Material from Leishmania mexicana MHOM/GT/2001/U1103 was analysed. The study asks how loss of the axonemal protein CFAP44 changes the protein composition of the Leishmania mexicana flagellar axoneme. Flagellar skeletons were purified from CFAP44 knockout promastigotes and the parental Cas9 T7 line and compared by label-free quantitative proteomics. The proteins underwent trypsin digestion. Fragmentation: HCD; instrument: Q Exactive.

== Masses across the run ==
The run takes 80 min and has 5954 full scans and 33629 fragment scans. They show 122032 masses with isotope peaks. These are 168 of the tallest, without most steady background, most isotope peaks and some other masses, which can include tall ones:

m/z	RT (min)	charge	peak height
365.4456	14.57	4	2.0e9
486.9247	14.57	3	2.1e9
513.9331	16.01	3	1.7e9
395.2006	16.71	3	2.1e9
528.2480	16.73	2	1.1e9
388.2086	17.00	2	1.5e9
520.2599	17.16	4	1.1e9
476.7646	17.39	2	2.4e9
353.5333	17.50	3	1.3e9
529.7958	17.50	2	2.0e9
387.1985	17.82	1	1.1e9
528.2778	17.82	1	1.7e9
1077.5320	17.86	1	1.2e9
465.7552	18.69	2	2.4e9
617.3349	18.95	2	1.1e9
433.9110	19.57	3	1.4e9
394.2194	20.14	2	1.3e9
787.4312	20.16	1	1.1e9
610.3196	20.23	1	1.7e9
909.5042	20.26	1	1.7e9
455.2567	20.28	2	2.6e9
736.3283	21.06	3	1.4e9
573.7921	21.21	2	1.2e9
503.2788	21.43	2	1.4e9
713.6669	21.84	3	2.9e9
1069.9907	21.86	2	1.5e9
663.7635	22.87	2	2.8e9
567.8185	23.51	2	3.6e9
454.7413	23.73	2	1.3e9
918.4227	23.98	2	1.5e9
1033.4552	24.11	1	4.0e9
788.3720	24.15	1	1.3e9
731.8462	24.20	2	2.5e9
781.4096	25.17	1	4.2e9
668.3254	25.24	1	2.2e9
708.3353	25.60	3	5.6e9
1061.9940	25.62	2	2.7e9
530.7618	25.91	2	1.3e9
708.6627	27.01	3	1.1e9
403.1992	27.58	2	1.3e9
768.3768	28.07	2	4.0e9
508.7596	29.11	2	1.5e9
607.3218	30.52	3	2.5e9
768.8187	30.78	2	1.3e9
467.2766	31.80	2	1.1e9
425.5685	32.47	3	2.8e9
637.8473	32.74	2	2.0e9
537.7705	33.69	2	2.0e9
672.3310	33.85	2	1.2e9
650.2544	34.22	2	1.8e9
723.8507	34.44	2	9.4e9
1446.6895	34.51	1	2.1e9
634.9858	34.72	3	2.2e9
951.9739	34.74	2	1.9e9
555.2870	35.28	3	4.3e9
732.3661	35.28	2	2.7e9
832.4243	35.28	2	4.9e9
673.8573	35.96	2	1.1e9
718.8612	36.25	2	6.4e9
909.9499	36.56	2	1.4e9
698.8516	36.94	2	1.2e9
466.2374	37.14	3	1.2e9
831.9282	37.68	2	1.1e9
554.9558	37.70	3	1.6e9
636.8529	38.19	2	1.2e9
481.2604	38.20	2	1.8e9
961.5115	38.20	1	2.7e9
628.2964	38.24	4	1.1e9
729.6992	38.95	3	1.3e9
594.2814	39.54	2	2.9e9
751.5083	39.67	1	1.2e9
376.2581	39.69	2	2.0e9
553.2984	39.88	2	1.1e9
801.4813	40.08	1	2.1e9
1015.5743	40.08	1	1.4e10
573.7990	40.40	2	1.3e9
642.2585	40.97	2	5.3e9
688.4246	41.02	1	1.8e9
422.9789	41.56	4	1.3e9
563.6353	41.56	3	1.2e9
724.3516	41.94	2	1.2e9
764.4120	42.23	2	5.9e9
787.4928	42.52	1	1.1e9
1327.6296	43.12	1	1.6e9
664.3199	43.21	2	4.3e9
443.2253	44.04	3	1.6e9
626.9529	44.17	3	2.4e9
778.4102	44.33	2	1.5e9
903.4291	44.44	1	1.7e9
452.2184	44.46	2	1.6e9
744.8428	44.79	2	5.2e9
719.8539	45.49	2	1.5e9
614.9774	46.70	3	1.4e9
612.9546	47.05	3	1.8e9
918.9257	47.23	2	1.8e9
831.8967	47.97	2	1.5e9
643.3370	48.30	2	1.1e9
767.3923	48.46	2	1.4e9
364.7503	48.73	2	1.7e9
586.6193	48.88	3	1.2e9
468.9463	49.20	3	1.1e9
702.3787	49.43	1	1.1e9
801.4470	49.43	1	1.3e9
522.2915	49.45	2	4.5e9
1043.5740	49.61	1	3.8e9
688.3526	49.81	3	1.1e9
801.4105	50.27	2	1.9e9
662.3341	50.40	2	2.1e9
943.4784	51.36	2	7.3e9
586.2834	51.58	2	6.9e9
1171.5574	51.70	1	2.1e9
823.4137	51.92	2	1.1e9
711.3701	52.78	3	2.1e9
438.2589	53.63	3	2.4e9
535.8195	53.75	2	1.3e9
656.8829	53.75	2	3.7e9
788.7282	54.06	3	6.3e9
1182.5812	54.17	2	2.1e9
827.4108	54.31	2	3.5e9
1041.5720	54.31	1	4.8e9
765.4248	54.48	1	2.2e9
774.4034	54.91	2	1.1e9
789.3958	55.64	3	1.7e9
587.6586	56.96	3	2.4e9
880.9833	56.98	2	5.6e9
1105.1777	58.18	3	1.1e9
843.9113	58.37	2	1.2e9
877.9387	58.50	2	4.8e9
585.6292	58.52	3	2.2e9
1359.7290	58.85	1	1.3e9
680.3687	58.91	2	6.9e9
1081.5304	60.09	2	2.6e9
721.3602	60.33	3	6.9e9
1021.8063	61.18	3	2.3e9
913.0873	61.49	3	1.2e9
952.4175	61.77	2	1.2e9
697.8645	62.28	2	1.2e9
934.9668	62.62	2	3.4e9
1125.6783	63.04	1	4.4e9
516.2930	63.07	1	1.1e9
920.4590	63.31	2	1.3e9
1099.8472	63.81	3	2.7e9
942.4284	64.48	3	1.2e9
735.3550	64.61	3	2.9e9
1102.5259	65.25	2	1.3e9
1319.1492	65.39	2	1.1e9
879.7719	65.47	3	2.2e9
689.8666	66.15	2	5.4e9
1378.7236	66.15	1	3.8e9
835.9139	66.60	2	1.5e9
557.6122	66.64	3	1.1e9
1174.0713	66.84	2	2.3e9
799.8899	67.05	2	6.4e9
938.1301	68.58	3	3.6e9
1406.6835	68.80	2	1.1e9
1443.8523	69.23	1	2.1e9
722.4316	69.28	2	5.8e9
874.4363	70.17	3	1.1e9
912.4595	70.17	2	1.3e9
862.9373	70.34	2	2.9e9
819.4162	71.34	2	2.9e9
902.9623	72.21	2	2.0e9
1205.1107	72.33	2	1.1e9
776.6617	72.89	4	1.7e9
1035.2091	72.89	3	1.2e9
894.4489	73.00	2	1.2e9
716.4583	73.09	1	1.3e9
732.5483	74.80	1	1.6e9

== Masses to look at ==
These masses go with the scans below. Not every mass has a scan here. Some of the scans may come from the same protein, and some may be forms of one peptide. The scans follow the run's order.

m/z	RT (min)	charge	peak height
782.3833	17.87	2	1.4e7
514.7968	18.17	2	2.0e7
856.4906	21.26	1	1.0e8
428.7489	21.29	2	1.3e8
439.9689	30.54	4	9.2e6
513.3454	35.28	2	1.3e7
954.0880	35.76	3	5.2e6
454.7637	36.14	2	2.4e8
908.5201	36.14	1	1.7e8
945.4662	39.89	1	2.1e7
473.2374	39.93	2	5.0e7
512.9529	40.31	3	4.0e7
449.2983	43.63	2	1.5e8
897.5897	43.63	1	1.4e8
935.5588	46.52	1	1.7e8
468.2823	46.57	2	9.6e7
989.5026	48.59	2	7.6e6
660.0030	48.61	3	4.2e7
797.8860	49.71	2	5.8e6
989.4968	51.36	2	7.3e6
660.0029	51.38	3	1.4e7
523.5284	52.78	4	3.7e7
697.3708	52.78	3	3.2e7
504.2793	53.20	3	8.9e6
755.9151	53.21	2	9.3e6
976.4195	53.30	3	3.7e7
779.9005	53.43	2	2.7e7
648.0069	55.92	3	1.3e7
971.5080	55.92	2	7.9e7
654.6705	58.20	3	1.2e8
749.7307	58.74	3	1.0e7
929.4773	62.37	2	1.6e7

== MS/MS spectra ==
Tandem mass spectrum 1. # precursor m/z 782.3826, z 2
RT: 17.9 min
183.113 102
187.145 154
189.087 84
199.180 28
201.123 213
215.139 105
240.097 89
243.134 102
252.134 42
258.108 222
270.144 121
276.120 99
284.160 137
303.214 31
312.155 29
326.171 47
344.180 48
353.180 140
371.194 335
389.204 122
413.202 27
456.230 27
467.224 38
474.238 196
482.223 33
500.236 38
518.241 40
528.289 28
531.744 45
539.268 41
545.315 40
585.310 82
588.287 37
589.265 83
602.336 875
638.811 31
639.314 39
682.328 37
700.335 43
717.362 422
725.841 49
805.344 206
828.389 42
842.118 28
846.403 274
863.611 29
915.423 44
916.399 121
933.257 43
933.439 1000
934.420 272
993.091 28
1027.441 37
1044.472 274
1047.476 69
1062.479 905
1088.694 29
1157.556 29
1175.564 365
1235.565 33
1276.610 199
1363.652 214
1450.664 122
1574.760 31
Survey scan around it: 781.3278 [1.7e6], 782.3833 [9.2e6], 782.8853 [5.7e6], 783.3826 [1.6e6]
Assigned peaks:
* 183.113 = b(2)-H2O
* 187.145 = internal TL-CO
* 189.087 = internal ST
* 201.123 = b(2)
* 215.139 = internal TL
* 243.134 = internal LE
* 258.108 = internal SST-H2O
* 270.144 = b(3)-H2O
* 276.120 = internal SST
* 303.214 = y(2)
* 326.171 = internal TLE-H2O
* 344.180 = internal TLE
* 371.194 = b(4)-H2O
* 389.204 = b(4)
* 467.224 = y(9)²⁺
* 528.289 = y(5)-NH3
* 531.744 = y(10)²⁺
* 545.315 = y(5)
* 585.310 = y(6)-NH3
* 588.287 = y(11)²⁺
* 602.336 = y(6)
* 638.811 = y(12)²⁺
* 639.314 = y(12)²⁺ isotope
* 682.328 = y(13)²⁺
* 700.335 = y(7)-NH3
* 717.362 = y(7)
* 725.841 = y(14)²⁺
* 828.389 = y(8)-H2O
* 846.403 = y(8)
* 915.423 = y(9)-H2O
* 933.439 = y(9)
* 1044.472 = y(10)-H2O
* 1062.479 = y(10)
* 1157.556 = y(11)-H2O
* 1175.564 = y(11)
* 1276.610 = y(12)
* 1363.652 = y(13)
* 1450.664 = y(14)
Putative peptide: ISSTLESEDGGGQRK
Confidence: 0.99

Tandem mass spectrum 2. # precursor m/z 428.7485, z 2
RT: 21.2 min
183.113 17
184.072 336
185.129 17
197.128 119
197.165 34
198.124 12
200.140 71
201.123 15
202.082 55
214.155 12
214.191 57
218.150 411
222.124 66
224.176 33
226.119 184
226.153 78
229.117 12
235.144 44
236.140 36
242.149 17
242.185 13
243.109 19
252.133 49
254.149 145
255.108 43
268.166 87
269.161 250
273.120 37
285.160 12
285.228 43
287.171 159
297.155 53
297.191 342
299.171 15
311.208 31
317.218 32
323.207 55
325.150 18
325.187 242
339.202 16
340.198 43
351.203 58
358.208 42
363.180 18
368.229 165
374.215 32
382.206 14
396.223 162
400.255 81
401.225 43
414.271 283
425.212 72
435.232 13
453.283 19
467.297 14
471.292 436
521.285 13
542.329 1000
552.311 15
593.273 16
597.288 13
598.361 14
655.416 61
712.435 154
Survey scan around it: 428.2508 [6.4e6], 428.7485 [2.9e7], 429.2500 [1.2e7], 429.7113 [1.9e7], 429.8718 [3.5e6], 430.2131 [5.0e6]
Assigned peaks:
* 184.072 = b(3)-H2O
* 185.129 = internal IA
* 197.128 = internal PV
* 200.140 = y(2)-H2O
* 201.123 = y(2)-NH3
* 202.082 = b(3)
* 218.150 = y(2)
* 226.119 = internal AGP
* 242.149 = internal GIA
* 254.149 = internal GPV
* 268.166 = internal PVA
* 297.155 = b(4)-H2O
* 299.171 = internal GIAG
* 317.218 = y(3)
* 325.187 = internal AGPV
* 339.202 = internal IAGP
* 414.271 = y(4)
* 425.212 = b(6)-H2O
* 471.292 = y(5)
* 542.329 = y(6)
* 655.416 = y(7)
* 712.435 = y(8)
Putative peptide: GSGIAGPVAK
Confidence: 0.99

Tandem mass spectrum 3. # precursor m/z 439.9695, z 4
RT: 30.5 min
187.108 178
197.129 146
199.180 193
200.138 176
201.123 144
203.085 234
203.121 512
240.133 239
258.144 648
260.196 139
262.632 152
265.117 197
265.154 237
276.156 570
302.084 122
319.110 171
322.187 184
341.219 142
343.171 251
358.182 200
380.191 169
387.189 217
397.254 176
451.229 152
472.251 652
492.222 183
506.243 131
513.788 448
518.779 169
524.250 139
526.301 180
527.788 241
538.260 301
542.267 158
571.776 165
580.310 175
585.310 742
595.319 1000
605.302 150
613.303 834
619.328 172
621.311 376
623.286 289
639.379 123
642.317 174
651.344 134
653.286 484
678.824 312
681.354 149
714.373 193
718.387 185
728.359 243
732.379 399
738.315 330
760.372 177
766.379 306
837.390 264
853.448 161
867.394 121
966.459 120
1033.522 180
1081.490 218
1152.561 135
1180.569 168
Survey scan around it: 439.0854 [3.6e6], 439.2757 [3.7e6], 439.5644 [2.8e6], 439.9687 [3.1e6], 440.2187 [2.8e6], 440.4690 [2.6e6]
Assigned peaks:
* 258.144 = y(2)-H2O
* 276.156 = y(2)
* 387.189 = y(3)-H2O
* 506.243 = y(4)
* 571.776 = y(9)²⁺
* 619.328 = y(5)
* 621.311 = y(10)²⁺
* 678.824 = y(11)²⁺
* 728.359 = y(12)²⁺
Putative peptide: VAMVDVHRDDLTEEK
Confidence: 0.99

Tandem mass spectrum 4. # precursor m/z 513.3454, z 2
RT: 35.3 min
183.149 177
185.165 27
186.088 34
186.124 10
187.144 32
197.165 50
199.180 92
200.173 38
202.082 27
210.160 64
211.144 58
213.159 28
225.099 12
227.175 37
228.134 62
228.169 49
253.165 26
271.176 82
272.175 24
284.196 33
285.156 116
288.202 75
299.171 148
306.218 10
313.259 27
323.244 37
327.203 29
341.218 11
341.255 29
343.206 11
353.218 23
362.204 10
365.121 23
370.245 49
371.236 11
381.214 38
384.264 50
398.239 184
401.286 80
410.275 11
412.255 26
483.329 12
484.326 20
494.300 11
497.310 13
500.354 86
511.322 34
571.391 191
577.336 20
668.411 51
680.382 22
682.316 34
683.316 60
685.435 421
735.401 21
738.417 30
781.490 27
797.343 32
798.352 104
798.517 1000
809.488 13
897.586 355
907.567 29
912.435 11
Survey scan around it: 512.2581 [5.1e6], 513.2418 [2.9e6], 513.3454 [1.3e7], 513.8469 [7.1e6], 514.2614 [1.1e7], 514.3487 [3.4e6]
Assigned peaks:
* 185.165 = internal VL-CO
* 186.088 = internal NA
* 199.180 = internal II-CO
* 200.173 = a(2)
* 210.160 = b(2)-H2O
* 211.144 = b(2)-NH3
* 213.159 = internal VL
* 227.175 = internal II
* 228.134 = internal LN
* 228.169 = b(2)
* 271.176 = y(2)-NH3
* 284.196 = internal AVI
* 285.156 = internal NAV
* 288.202 = y(2)
* 299.171 = internal LNA
* 313.259 = a(3)
* 323.244 = b(3)-H2O
* 327.203 = internal VLN
* 341.255 = b(3)
* 384.264 = y(3)-NH3
* 398.239 = internal VLNA
* 401.286 = y(3)
* 483.329 = y(4)-NH3
* 500.354 = y(4)
* 571.391 = y(5)
* 668.411 = y(6)-NH3
* 685.435 = y(6)
* 781.490 = y(7)-NH3
* 798.517 = y(7)
* 897.586 = y(8)
Putative peptide: KVLNAVIIR
Confidence: 0.99

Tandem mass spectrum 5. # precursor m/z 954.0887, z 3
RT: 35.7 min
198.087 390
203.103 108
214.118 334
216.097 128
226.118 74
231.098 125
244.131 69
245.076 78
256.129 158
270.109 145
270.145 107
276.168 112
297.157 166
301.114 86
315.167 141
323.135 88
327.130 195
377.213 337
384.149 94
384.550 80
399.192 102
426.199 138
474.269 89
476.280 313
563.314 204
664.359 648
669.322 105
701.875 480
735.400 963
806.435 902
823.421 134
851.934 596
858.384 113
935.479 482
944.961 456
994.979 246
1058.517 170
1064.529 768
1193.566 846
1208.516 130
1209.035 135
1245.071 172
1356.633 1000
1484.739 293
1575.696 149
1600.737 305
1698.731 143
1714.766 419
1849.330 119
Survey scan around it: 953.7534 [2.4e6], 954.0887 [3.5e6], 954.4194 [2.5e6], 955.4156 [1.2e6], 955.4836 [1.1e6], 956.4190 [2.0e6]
Assigned peaks:
* 198.087 = internal GGT-H2O
* 203.103 = internal TT
* 214.118 = b(3)
* 216.097 = internal GGT
* 231.098 = internal TE
* 244.131 = internal DK
* 276.168 = y(2)
* 297.157 = b(4)-H2O
* 315.167 = b(4)
* 377.213 = y(3)
* 426.199 = b(5)-H2O
* 476.280 = y(4)
* 563.314 = y(5)
* 664.359 = y(6)
* 735.400 = y(7)
* 806.435 = y(8)
* 935.479 = y(9)
* 1064.529 = y(10)
* 1193.566 = y(11)
* 1208.516 = y(23)²⁺
* 1356.633 = y(12)
* 1484.739 = y(13)
* 1714.766 = y(15)
Putative peptide: VGGTEGGSDGDNVDDKYEEEAATSVTTR via the M+1 peak
Confidence: 0.99

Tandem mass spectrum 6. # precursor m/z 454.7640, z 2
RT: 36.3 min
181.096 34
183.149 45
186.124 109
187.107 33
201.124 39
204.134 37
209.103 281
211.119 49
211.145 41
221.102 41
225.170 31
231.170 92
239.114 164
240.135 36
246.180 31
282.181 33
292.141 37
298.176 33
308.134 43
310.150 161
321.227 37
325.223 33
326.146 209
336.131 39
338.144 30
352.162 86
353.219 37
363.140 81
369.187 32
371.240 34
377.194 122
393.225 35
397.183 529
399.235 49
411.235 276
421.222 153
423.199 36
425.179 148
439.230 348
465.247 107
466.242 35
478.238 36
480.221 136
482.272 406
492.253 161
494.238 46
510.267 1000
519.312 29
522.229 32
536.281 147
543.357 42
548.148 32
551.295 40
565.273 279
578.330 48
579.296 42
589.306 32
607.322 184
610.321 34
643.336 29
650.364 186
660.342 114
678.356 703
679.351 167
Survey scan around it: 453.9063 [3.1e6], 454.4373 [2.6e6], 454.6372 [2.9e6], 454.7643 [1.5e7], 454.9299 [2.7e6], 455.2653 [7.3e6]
Assigned peaks:
* 201.124 = b(2)
* 231.170 = y(2)
* 240.135 = internal APA
* 282.181 = internal PAI
* 292.141 = internal THA-H2O
* 308.134 = internal STH-H2O
* 310.150 = internal THA
* 326.146 = internal STH
* 353.219 = internal APAI
* 377.194 = internal HAPA
* 397.183 = internal STHA
* 411.235 = a(4)
* 421.222 = b(4)-H2O
* 439.230 = b(4)
* 482.272 = a(5)
* 492.253 = b(5)-H2O
* 510.267 = b(5)
* 589.306 = b(6)-H2O
* 607.322 = b(6)
* 650.364 = a(7)
* 660.342 = b(7)-H2O
* 678.356 = b(7)
Putative peptide: ISTHAPAIV
Confidence: 0.98

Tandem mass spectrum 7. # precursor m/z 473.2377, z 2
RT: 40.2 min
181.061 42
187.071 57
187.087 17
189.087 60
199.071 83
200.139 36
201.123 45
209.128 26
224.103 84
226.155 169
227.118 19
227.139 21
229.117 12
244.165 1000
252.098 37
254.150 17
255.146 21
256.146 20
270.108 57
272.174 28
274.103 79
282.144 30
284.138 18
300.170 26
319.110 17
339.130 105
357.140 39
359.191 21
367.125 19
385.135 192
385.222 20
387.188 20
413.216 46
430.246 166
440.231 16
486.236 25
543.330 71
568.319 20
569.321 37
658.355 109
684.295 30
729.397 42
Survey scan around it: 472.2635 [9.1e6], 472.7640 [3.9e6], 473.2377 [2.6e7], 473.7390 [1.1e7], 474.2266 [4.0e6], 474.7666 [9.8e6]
Assigned peaks:
* 187.071 = internal AD
* 189.087 = a(2)
* 199.071 = b(2)-H2O
* 201.123 = internal DL-CO
* 226.155 = y(2)-H2O
* 227.139 = y(2)-NH3
* 229.117 = internal DL
* 244.165 = y(2)
* 256.146 = internal WP-CO
* 270.108 = b(3)-H2O
* 272.174 = internal LW-CO
* 274.103 = internal SAD
* 284.138 = internal WP
* 300.170 = internal LW
* 385.135 = b(4)-H2O
* 387.188 = internal SADL
* 413.216 = y(3)-NH3
* 430.246 = y(3)
* 486.236 = internal ADLW
* 543.330 = y(4)
* 658.355 = y(5)
* 684.295 = b(6)-H2O
* 729.397 = y(6)
Putative peptide: ESADLWPK
Confidence: 0.99

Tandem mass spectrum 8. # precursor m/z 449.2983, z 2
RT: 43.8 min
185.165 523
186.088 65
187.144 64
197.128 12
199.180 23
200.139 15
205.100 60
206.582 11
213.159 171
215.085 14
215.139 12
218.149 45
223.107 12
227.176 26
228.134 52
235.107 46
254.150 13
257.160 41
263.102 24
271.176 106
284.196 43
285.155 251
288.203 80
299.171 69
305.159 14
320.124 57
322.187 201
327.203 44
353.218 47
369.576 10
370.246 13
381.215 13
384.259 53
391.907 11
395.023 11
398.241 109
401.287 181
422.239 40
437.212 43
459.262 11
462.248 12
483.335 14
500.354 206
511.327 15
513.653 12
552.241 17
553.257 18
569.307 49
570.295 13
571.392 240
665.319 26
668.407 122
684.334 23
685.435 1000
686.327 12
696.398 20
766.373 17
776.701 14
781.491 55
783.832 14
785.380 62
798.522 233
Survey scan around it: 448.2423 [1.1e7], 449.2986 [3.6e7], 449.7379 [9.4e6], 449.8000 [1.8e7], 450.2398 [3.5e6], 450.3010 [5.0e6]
Against scan 4, the neutral mass is about 128.09 Da lighter. The peaks in common include that scan's y(2), y(3), y(4), y(5), y(6) and y(7). Moved by the same mass: that scan's b(3) to 213.159 (b(2) here).
Assigned peaks:
* 185.165 = a(2)
* 186.088 = internal NA
* 199.180 = internal II-CO
* 200.139 = internal LN-CO
* 213.159 = b(2)
* 227.176 = internal II
* 228.134 = internal LN
* 271.176 = y(2)-NH3
* 284.196 = internal AVI
* 285.155 = internal NAV
* 288.203 = y(2)
* 299.171 = internal LNA
* 327.203 = b(3)
* 370.246 = a(4)
* 381.215 = b(4)-NH3
* 384.259 = y(3)-NH3
* 398.241 = b(4)
* 401.287 = y(3)
* 500.354 = y(4)
* 571.392 = y(5)
* 668.407 = y(6)-NH3
* 685.435 = y(6)
* 781.491 = y(7)-NH3
* 798.522 = y(7)
Putative peptide: VLNAVIIR
Confidence: 0.99

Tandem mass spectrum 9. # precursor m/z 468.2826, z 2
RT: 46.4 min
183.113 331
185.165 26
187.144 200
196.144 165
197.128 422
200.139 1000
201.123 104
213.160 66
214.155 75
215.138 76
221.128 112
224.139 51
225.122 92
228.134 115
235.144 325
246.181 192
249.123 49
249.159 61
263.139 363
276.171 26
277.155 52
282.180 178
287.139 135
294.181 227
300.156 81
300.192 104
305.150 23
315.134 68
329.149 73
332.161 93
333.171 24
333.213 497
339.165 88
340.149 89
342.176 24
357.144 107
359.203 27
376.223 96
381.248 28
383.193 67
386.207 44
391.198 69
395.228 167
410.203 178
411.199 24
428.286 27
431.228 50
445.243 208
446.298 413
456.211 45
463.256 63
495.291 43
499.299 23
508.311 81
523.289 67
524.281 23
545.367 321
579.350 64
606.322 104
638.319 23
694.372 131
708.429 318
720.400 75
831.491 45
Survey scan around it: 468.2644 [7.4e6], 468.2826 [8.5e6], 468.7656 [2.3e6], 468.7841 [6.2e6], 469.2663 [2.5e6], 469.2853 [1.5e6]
Assigned peaks:
* 200.139 = a(2)
* 215.138 = y(4)-NH3²⁺
* 228.134 = b(2)
* 246.181 = y(2)
* 282.180 = internal VIS-H2O
* 300.192 = internal VIS
* 333.213 = y(3)
* 376.223 = internal LYV
* 391.198 = b(3)
* 428.286 = y(4)-H2O
* 446.298 = y(4)
* 463.256 = internal YVIS
* 545.367 = y(5)
* 708.429 = y(6)
Putative peptide: NLYVISVK
Confidence: 0.99
Another precursor seems to contribute: QLDALTFK [z=2] - y(2) 294.181, y(3) 395.228, y(4) 508.311, y(5) 579.350, y(6) 694.372

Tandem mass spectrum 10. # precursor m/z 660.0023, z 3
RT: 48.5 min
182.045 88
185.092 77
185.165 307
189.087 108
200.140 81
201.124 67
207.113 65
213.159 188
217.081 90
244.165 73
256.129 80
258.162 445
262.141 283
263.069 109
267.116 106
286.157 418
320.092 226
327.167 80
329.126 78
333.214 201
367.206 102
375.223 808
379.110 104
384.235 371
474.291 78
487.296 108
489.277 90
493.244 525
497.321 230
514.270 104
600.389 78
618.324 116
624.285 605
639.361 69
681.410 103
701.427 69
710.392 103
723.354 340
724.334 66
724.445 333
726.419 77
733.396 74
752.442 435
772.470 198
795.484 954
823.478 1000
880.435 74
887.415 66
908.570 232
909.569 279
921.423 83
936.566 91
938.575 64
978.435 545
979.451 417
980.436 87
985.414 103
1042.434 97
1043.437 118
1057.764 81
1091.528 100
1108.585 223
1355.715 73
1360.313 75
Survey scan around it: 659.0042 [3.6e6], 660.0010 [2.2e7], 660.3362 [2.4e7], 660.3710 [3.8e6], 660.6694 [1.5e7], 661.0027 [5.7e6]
Assigned peaks:
* 200.140 = a(2)
* 256.129 = internal PSA
* 320.092 = internal GDM(ox)
* 327.167 = internal PSAA
* 333.214 = y(3)
* 367.206 = b(3)-NH3
* 379.110 = internal MC(cam)S
* 384.235 = b(3)
* 493.244 = y(4)
* 497.321 = b(4)
* 624.285 = y(5)
* 681.410 = b(6)
* 723.354 = y(6)
* 724.445 = a(7)
* 752.442 = b(7)
* 795.484 = a(8)
* 823.478 = b(8)
* 908.570 = a(9)
* 921.423 = y(8)-CH4SO
* 936.566 = b(9)
* 978.435 = y(9)-CH4SO
* 985.414 = y(8)
* 1042.434 = y(9)
* 1043.437 = y(9) isotope
* 1091.528 = y(10)-CH4SO
Putative peptide: LNRLPSAALGDM(ox)VMC(cam)SVK
Confidence: 0.99

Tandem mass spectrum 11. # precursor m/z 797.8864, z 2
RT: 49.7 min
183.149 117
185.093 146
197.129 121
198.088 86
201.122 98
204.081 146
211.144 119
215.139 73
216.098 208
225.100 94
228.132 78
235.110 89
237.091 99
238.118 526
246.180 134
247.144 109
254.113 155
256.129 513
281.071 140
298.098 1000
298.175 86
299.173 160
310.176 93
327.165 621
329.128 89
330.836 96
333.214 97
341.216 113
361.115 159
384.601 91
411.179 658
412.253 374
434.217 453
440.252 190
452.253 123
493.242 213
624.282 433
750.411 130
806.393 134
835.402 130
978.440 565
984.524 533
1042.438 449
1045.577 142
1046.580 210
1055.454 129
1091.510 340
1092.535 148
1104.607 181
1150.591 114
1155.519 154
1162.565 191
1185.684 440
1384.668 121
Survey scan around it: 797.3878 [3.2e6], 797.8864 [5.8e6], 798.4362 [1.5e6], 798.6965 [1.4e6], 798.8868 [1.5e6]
Compared with scan 10, the neutral mass is about 383.23 Da lighter. The peaks in common include scan 10's y(3), y(4), y(5) and y(9). Shifted by that mass: scan 10's b(6) to 298.175 (b(3) here), b(8) to 440.252 (b(5) here).
Assigned peaks:
* 183.149 = a(2)
* 211.144 = b(2)
* 246.180 = y(2)
* 298.175 = b(3)
* 333.214 = y(3)
* 412.253 = a(5)
* 440.252 = b(5)
* 493.242 = y(4)
* 624.282 = y(5)
* 806.393 = y(7)-CH4SO
* 978.440 = y(9)-CH4SO
* 1042.438 = y(9)
* 1155.519 = y(10)
* 1162.565 = y(11)-CH4SO
Putative peptide: LPSAALGDM(ox)VMC(cam)SVK
Confidence: 0.98

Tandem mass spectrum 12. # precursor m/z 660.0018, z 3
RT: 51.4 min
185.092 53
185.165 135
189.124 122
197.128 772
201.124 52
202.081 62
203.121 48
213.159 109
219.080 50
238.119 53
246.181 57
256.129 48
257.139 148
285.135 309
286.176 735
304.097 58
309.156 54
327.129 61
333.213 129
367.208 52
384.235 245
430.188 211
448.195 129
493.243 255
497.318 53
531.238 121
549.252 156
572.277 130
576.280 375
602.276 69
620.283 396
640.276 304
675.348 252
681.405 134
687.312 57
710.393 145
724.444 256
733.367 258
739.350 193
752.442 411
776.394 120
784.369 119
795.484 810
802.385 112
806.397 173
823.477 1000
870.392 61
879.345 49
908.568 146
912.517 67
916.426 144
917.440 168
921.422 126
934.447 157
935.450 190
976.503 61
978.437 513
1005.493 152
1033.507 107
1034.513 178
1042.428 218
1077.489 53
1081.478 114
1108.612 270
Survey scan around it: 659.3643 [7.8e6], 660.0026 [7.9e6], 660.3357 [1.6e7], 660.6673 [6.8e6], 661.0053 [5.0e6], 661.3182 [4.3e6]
The same precursor as scan 10, but 3 min later. A modification may sit on another residue here, which would move the fragments between the two sites. Recurring here: scan 10's b(3), b(4), b(6), b(7), b(8), y(3), y(4) and y(9).
Assigned peaks:
* 238.119 = y(4)-H2O²⁺
* 246.181 = y(2)
* 256.129 = internal PSA
* 304.097 = internal GDM
* 333.213 = y(3)
* 367.208 = b(3)-NH3
* 384.235 = b(3)
* 493.243 = y(4)
* 497.318 = b(4)
* 576.280 = y(5)-CH4SO
* 640.276 = y(5)
* 675.348 = y(6)-CH4SO
* 681.405 = b(6)
* 724.444 = a(7)
* 739.350 = y(6)
* 752.442 = b(7)
* 795.484 = a(8)
* 823.477 = b(8)
* 870.392 = y(7)
* 921.422 = y(8)-CH4SO
* 978.437 = y(9)-CH4SO
* 1042.428 = y(9)
* 1108.612 = b(11)
Putative peptide: LNRLPSAALGDMVM(ox)C(cam)SVK
Confidence: 0.99

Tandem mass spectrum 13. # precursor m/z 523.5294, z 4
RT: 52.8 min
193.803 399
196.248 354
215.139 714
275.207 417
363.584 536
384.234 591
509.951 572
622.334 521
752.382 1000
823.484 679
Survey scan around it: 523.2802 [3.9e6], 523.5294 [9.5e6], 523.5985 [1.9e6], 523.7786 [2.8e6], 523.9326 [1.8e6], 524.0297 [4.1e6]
Assigned peaks:
* 275.207 = y(2)
* 384.234 = b(3)
* 752.382 = y(6)
* 823.484 = b(8)
Putative peptide: LNRLPSAALGDMVMC(cam)SVKK via the M+1 peak
Confidence: 0.60

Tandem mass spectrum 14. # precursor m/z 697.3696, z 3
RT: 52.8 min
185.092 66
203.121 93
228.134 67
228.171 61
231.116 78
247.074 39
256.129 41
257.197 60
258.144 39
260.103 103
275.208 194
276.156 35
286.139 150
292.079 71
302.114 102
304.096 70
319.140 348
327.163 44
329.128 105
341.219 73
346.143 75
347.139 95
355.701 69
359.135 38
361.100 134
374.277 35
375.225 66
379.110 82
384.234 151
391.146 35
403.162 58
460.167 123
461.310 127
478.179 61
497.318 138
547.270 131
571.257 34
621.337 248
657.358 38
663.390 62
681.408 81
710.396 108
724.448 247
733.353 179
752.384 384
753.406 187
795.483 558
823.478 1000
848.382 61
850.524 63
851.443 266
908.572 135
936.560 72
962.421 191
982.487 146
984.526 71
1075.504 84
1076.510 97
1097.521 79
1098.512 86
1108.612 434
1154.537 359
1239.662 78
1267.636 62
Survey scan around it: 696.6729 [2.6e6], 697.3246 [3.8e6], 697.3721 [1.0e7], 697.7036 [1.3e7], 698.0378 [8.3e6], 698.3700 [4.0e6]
Against scan 10, the neutral mass is about 112.10 Da heavier. Recurring here: scan 10's b(3), b(4), b(6), b(8) and b(9). Moved by the same mass: that scan's y(8) to 1097.521 (y(9) here), y(9) to 1154.537 (y(10) here).
Assigned peaks:
* 185.092 = internal PS
* 203.121 = internal MV-CO
* 228.134 = b(2)
* 228.171 = internal VK
* 231.116 = internal MV
* 247.074 = internal DM
* 256.129 = internal PSA
* 257.197 = y(2)-H2O
* 275.208 = y(2)
* 286.139 = internal LGD
* 292.079 = internal MC(cam)
* 304.096 = internal GDM
* 329.128 = internal C(cam)SV-H2O
* 346.143 = internal DMV
* 347.139 = internal C(cam)SV
* 361.100 = internal MC(cam)S-H2O
* 374.277 = y(3)
* 379.110 = internal MC(cam)S
* 384.234 = b(3)
* 391.146 = internal VMC(cam)
* 403.162 = internal GDMV
* 461.310 = y(4)
* 478.179 = internal VMC(cam)S
* 497.318 = b(4)
* 621.337 = y(5)
* 663.390 = b(6)-H2O
* 681.408 = b(6)
* 752.384 = y(6)
* 795.483 = a(8)
* 823.478 = b(8)
* 851.443 = y(7)
* 908.572 = a(9)
* 936.560 = b(9)
* 982.487 = y(8)
* 1097.521 = y(9)
* 1108.612 = b(11)
* 1154.537 = y(10)
* 1239.662 = b(12)
* 1267.636 = y(11)
Putative peptide: LNRLPSAALGDMVMC(cam)SVKK
Confidence: 0.99

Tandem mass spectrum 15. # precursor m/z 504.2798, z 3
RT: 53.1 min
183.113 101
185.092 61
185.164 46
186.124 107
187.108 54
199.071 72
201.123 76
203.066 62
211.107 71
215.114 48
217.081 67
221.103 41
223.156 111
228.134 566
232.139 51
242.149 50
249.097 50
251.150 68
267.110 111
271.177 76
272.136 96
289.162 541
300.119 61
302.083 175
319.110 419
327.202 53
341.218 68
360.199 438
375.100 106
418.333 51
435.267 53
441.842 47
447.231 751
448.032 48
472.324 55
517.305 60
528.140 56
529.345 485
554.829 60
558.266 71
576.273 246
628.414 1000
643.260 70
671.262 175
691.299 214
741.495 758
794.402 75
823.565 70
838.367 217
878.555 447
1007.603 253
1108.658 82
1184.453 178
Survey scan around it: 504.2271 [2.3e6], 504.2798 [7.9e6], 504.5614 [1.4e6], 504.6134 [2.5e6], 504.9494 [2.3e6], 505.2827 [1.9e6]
Assigned peaks:
* 187.108 = b(2)
* 228.134 = internal VGA
* 242.149 = internal GAL
* 271.177 = y(2)-NH3
* 341.218 = internal IVGA
* 472.324 = y(4)
* 529.345 = y(5)
* 554.829 = y(10)²⁺
* 628.414 = y(6)
* 741.495 = y(7)
* 878.555 = y(8)
* 1007.603 = y(9)
* 1108.658 = y(10)
Putative peptide: VSDTTEHIVGALLR
Confidence: 0.99

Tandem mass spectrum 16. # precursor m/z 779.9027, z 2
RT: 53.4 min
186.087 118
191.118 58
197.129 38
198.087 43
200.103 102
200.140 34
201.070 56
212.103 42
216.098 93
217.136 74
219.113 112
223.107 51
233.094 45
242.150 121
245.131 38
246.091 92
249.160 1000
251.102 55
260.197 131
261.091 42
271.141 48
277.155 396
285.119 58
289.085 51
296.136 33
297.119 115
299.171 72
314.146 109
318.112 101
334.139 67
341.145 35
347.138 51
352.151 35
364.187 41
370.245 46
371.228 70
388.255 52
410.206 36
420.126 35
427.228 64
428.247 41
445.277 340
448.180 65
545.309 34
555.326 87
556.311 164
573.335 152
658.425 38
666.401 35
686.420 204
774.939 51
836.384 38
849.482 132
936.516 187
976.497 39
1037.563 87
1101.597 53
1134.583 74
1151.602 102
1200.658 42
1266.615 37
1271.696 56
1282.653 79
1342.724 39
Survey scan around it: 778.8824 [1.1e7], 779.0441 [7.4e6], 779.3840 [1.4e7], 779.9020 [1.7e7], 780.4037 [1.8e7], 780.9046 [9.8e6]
Assigned peaks:
* 186.087 = internal QG
* 198.087 = internal NT-H2O
* 216.098 = internal NT
* 217.136 = internal LM-CO
* 223.107 = internal SY-CO
* 233.094 = internal SY-H2O
* 242.150 = internal LQ
* 245.131 = internal LM
* 246.091 = internal MN
* 249.160 = a(2)
* 251.102 = internal SY
* 260.197 = y(2)
* 277.155 = b(2)
* 299.171 = internal LQG
* 314.146 = internal QGQ
* 334.139 = internal TSY-H2O
* 347.138 = internal MNT
* 352.151 = internal TSY
* 364.187 = internal SYL
* 370.245 = y(3)-H2O
* 371.228 = y(3)-NH3
* 388.255 = y(3)
* 427.228 = internal LQGQ
* 428.247 = y(4)-NH3
* 445.277 = y(4)
* 556.311 = y(5)-NH3
* 573.335 = y(5)
* 686.420 = y(6)
* 849.482 = y(7)
* 936.516 = y(8)
* 1037.563 = y(9)
* 1134.583 = y(10)-NH3
* 1151.602 = y(10)
* 1282.653 = y(11)
Putative peptide: YLMNTSYLQGQLK
Confidence: 0.99

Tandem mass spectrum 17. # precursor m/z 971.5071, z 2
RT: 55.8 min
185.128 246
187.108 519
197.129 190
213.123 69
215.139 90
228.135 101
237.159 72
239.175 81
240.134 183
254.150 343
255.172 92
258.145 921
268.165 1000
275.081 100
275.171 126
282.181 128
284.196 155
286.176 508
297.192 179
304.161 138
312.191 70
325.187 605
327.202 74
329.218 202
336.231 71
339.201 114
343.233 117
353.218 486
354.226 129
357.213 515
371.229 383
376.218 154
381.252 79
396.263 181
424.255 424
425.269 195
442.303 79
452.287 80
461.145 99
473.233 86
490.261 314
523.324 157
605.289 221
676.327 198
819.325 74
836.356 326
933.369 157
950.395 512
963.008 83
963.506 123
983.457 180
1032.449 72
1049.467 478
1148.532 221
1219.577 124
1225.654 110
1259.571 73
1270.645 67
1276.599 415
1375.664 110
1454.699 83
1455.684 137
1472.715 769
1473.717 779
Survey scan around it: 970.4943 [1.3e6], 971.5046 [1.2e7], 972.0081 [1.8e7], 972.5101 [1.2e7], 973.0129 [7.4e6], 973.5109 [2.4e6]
Assigned peaks:
* 185.128 = internal AL
* 187.108 = b(2)
* 197.129 = internal PV
* 228.135 = internal VGA
* 254.150 = internal PVG
* 258.145 = y(3)-NH3
* 268.165 = b(3)-H2O
* 275.081 = internal NC(cam)
* 275.171 = y(3)
* 282.181 = internal ALP
* 284.196 = internal VAL
* 286.176 = b(3)
* 325.187 = internal PVGA
* 327.202 = internal VGAV
* 329.218 = a(4)
* 339.201 = b(4)-H2O
* 357.213 = b(4)
* 371.229 = internal SVAL
* 376.218 = y(4)
* 381.252 = internal VALP
* 424.255 = internal PVGAV
* 452.287 = b(5)-H2O
* 461.145 = internal NC(cam)AD
* 473.233 = y(5)-NH3
* 490.261 = y(5)
* 523.324 = internal PVGAVV
* 605.289 = y(6)
* 676.327 = y(7)
* 819.325 = y(8)-NH3
* 836.356 = y(8)
* 933.369 = y(9)-NH3
* 950.395 = y(9)
* 1032.449 = y(10)-NH3
* 1049.467 = y(10)
* 1148.532 = y(11)
* 1219.577 = y(12)
* 1259.571 = y(13)-NH3
* 1276.599 = y(13)
* 1375.664 = y(14)
* 1454.699 = y(15)-H2O
* 1455.684 = y(15)-NH3
* 1472.715 = y(15)
* 1473.717 = y(15) isotope
Putative peptide: VSVALPVGAVVNC(cam)ADNTGAK
Confidence: 0.99

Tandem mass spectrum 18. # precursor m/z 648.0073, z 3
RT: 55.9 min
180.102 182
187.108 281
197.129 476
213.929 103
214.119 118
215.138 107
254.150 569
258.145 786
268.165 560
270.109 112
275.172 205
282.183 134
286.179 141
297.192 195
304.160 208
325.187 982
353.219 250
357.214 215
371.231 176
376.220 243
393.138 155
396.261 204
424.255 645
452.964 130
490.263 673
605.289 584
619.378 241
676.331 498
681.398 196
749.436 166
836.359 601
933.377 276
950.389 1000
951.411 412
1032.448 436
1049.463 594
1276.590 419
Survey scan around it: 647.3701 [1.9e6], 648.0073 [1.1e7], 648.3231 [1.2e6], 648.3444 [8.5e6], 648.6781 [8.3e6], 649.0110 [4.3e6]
Same neutral mass as scan 17, in a different charge state and at about the same time. Shared peaks include scan 17's y(3), y(4), y(5), y(6), y(7), y(8), y(10) and y(13).
Assigned peaks:
* 180.102 = y(4)-NH3²⁺
* 187.108 = b(2)
* 197.129 = internal PV
* 214.119 = internal VN
* 254.150 = internal PVG
* 258.145 = y(3)-NH3
* 268.165 = b(3)-H2O
* 275.172 = y(3)
* 282.183 = internal ALP
* 286.179 = b(3)
* 325.187 = internal PVGA
* 357.214 = b(4)
* 371.231 = internal SVAL
* 376.220 = y(4)
* 424.255 = internal PVGAV
* 490.263 = y(5)
* 605.289 = y(6)
* 676.331 = y(7)
* 836.359 = y(8)
* 933.377 = y(9)-NH3
* 1032.448 = y(10)-NH3
* 1049.463 = y(10)
* 1276.590 = y(13)
Putative peptide: VSVALPVGAVVNC(cam)ADNTGAK
Confidence: 0.99

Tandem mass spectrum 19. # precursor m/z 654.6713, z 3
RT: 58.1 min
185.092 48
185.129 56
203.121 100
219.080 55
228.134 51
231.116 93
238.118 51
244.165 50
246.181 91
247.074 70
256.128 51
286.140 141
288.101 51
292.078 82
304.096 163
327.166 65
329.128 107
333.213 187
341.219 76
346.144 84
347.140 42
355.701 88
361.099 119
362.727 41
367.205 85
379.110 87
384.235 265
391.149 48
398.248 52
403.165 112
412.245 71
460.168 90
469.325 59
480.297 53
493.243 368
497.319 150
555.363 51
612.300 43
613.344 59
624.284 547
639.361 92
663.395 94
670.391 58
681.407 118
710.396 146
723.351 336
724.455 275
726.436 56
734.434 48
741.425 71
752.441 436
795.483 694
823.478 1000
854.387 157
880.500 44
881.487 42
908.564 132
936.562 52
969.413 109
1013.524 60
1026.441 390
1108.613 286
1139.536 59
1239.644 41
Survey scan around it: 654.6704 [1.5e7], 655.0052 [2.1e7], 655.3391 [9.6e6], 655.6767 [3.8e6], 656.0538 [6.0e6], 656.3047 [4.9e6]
Compared with scan 12, the neutral mass is about 15.99 Da lighter. Shared peaks include scan 12's b(4), b(6), b(7), b(8), b(11), y(2), y(3) and y(4). Moved by the same mass: scan 12's y(5) to 624.284, y(6) to 723.351, y(7) to 854.387, y(9) to 1026.441.
Assigned peaks:
* 185.092 = internal PS
* 185.129 = internal AL
* 203.121 = internal MV-CO
* 219.080 = internal DM-CO
* 228.134 = b(2)
* 231.116 = internal MV
* 238.118 = y(4)-H2O²⁺
* 246.181 = y(2)
* 247.074 = internal DM
* 256.128 = internal PSA
* 286.140 = internal LGD
* 292.078 = internal MC(cam)
* 304.096 = internal GDM
* 327.166 = internal PSAA
* 329.128 = internal C(cam)SV-H2O
* 333.213 = y(3)
* 346.144 = internal DMV
* 347.140 = internal C(cam)SV
* 361.099 = internal MC(cam)S-H2O
* 367.205 = b(3)-NH3
* 379.110 = internal MC(cam)S
* 384.235 = b(3)
* 391.149 = internal VMC(cam)
* 403.165 = internal GDMV
* 412.245 = b(8)²⁺
* 469.325 = a(4)
* 480.297 = b(4)-NH3
* 493.243 = y(4)
* 497.319 = b(4)
* 624.284 = y(5)
* 663.395 = b(6)-H2O
* 681.407 = b(6)
* 723.351 = y(6)
* 734.434 = b(7)-H2O
* 752.441 = b(7)
* 795.483 = a(8)
* 823.478 = b(8)
* 854.387 = y(7)
* 908.564 = a(9)
* 936.562 = b(9)
* 969.413 = y(8)
* 1026.441 = y(9)
* 1108.613 = b(11)
* 1239.644 = b(12)
Putative peptide: LNRLPSAALGDMVMC(cam)SVK
Confidence: 0.99

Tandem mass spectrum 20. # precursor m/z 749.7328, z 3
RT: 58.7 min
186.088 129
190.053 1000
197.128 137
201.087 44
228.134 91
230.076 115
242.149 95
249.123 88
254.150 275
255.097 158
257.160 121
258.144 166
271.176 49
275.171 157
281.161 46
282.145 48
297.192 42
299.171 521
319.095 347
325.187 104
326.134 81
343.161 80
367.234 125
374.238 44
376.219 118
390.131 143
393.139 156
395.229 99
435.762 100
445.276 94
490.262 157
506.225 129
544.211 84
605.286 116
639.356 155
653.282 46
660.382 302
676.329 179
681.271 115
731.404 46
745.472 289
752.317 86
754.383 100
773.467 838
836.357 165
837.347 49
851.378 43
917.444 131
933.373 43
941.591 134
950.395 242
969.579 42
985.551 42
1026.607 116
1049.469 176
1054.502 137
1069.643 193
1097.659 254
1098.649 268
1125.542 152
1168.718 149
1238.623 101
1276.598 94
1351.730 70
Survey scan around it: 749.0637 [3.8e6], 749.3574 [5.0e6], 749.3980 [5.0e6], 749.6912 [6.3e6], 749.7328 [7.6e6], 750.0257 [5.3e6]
Assigned peaks:
* 228.134 = internal VGA
* 254.150 = internal PVG
* 257.160 = y(3)-H2O
* 258.144 = y(3)-NH3
* 275.171 = y(3)
* 325.187 = internal PVGA
* 367.234 = internal LPVG
* 376.219 = y(4)
* 435.762 = b(8)²⁺
* 490.262 = y(5)
* 605.286 = y(6)
* 660.382 = b(6)
* 676.329 = y(7)
* 745.472 = a(7)
* 773.467 = b(7)
* 836.357 = y(8)
* 933.373 = y(9)-NH3
* 941.591 = a(9)
* 950.395 = y(9)
* 969.579 = b(9)
* 1026.607 = b(10)
* 1049.469 = y(10)
* 1097.659 = b(11)
* 1276.598 = y(13)
Putative peptide: FRVSVALPVGAVVNC(cam)ADNTGAK via the M+2 peak
Confidence: 0.99

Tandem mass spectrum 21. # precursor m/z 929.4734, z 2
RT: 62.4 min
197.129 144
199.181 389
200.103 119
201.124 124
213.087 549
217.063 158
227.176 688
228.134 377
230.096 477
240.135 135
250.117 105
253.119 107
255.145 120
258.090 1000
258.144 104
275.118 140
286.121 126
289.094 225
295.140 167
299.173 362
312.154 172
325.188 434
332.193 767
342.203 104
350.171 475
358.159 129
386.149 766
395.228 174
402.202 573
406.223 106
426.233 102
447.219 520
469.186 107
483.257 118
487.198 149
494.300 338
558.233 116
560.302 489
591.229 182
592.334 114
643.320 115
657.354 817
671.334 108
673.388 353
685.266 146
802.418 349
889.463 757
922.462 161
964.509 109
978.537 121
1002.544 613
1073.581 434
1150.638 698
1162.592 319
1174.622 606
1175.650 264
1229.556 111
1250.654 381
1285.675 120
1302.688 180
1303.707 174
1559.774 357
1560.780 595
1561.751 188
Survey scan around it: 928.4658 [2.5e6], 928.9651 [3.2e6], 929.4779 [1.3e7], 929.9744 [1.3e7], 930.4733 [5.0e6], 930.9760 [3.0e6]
Assigned peaks:
* 258.144 = y(2)-NH3
* 299.173 = b(3)
* 332.193 = y(3)
* 342.203 = internal LLD
* 386.149 = internal QPC(cam)
* 447.219 = y(4)
* 487.198 = internal PC(cam)QT
* 558.233 = internal PC(cam)QTA
* 560.302 = y(5)
* 673.388 = y(6)
* 889.463 = y(8)
* 1002.544 = y(9)
* 1073.581 = y(10)
* 1174.622 = y(11)
* 1302.688 = y(12)
* 1559.774 = y(14)
* 1560.780 = y(14) isotope
Putative peptide: VAQPC(cam)QTALSELLDGQK
Confidence: 0.99

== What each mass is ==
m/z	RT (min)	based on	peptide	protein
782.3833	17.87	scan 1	ISSTLESEDGGGQRK	CCAAT-binding factor domain-containing protein (E9ASW0)
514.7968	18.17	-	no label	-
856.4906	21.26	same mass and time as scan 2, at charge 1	GSGIAGPVAK	Putative 60S ribosomal protein L23 (E9B6Q7)
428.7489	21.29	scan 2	GSGIAGPVAK	Putative 60S ribosomal protein L23 (E9B6Q7)
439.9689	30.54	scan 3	VAMVDVHRDDLTEEK	CCAAT-binding factor domain-containing protein (E9ASW0)
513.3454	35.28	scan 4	KVLNAVIIR	Putative 60S ribosomal protein L23 (E9B6Q7)
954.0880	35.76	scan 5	VGGTEGGSDGDNVDDKYEEEAATSVTTR via the M+1 peak	CCAAT-binding factor domain-containing protein (E9ASW0)
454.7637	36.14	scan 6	ISTHAPAIV	Putative 60S ribosomal protein L23 (E9B6Q7)
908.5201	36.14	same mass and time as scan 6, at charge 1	ISTHAPAIV	Putative 60S ribosomal protein L23 (E9B6Q7)
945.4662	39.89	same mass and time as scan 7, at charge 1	ESADLWPK	Putative 60S ribosomal protein L23 (E9B6Q7)
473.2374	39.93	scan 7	ESADLWPK	Putative 60S ribosomal protein L23 (E9B6Q7)
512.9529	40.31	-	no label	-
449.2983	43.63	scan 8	VLNAVIIR	Putative 60S ribosomal protein L23 (E9B6Q7)
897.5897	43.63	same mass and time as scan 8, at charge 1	VLNAVIIR	Putative 60S ribosomal protein L23 (E9B6Q7)
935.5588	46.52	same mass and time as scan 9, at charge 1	NLYVISVK	Putative 60S ribosomal protein L23 (E9B6Q7)
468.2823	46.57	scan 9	NLYVISVK	Putative 60S ribosomal protein L23 (E9B6Q7)
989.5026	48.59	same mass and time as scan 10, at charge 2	LNRLPSAALGDM(ox)VMC(cam)SVK	Putative 60S ribosomal protein L23 (E9B6Q7)
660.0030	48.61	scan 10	LNRLPSAALGDM(ox)VMC(cam)SVK	Putative 60S ribosomal protein L23 (E9B6Q7)
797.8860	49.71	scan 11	LPSAALGDM(ox)VMC(cam)SVK	Putative 60S ribosomal protein L23 (E9B6Q7)
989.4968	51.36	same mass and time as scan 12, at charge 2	LNRLPSAALGDMVM(ox)C(cam)SVK	Putative 60S ribosomal protein L23 (E9B6Q7)
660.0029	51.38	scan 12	LNRLPSAALGDMVM(ox)C(cam)SVK	Putative 60S ribosomal protein L23 (E9B6Q7)
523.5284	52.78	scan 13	LNRLPSAALGDMVMC(cam)SVKK via the M+1 peak (uncertain)	Putative 60S ribosomal protein L23 (E9B6Q7), if the peptide is right
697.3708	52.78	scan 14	LNRLPSAALGDMVMC(cam)SVKK	Putative 60S ribosomal protein L23 (E9B6Q7)
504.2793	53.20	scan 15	VSDTTEHIVGALLR	CCAAT-binding factor domain-containing protein (E9ASW0)
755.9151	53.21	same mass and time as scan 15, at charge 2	VSDTTEHIVGALLR	CCAAT-binding factor domain-containing protein (E9ASW0)
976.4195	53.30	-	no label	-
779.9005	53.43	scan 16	YLMNTSYLQGQLK	CCAAT-binding factor domain-containing protein (E9ASW0)
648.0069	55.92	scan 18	VSVALPVGAVVNC(cam)ADNTGAK	Putative 60S ribosomal protein L23 (E9B6Q7)
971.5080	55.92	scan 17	VSVALPVGAVVNC(cam)ADNTGAK	Putative 60S ribosomal protein L23 (E9B6Q7)
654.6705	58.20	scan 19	LNRLPSAALGDMVMC(cam)SVK	Putative 60S ribosomal protein L23 (E9B6Q7)
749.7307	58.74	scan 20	FRVSVALPVGAVVNC(cam)ADNTGAK via the M+2 peak	Putative 60S ribosomal protein L23 (E9B6Q7)
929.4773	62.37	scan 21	VAQPC(cam)QTALSELLDGQK	CCAAT-binding factor domain-containing protein (E9ASW0)

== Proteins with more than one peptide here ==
- Scans 1, 3, 5, 15, 16 and 21: 6 peptides of CCAAT-binding factor domain-containing protein (LMXM_36_1880, E9ASW0). These scans cover residues 4-16, 52-66, 142-172, 194-208 and 313-340 of its 634 residues.
- Scans 2, 4, 6, 7, 8, 9, 10, 11, 12, 14, 17, 18, 19 and 20: 11 peptides of Putative 60S ribosomal protein L23 (LMXM_34_3790, E9B6Q7). These scans cover residues 13-42, 48-66, 74-82 and 113-139 of its 139 residues. Scan 13 may belong here too.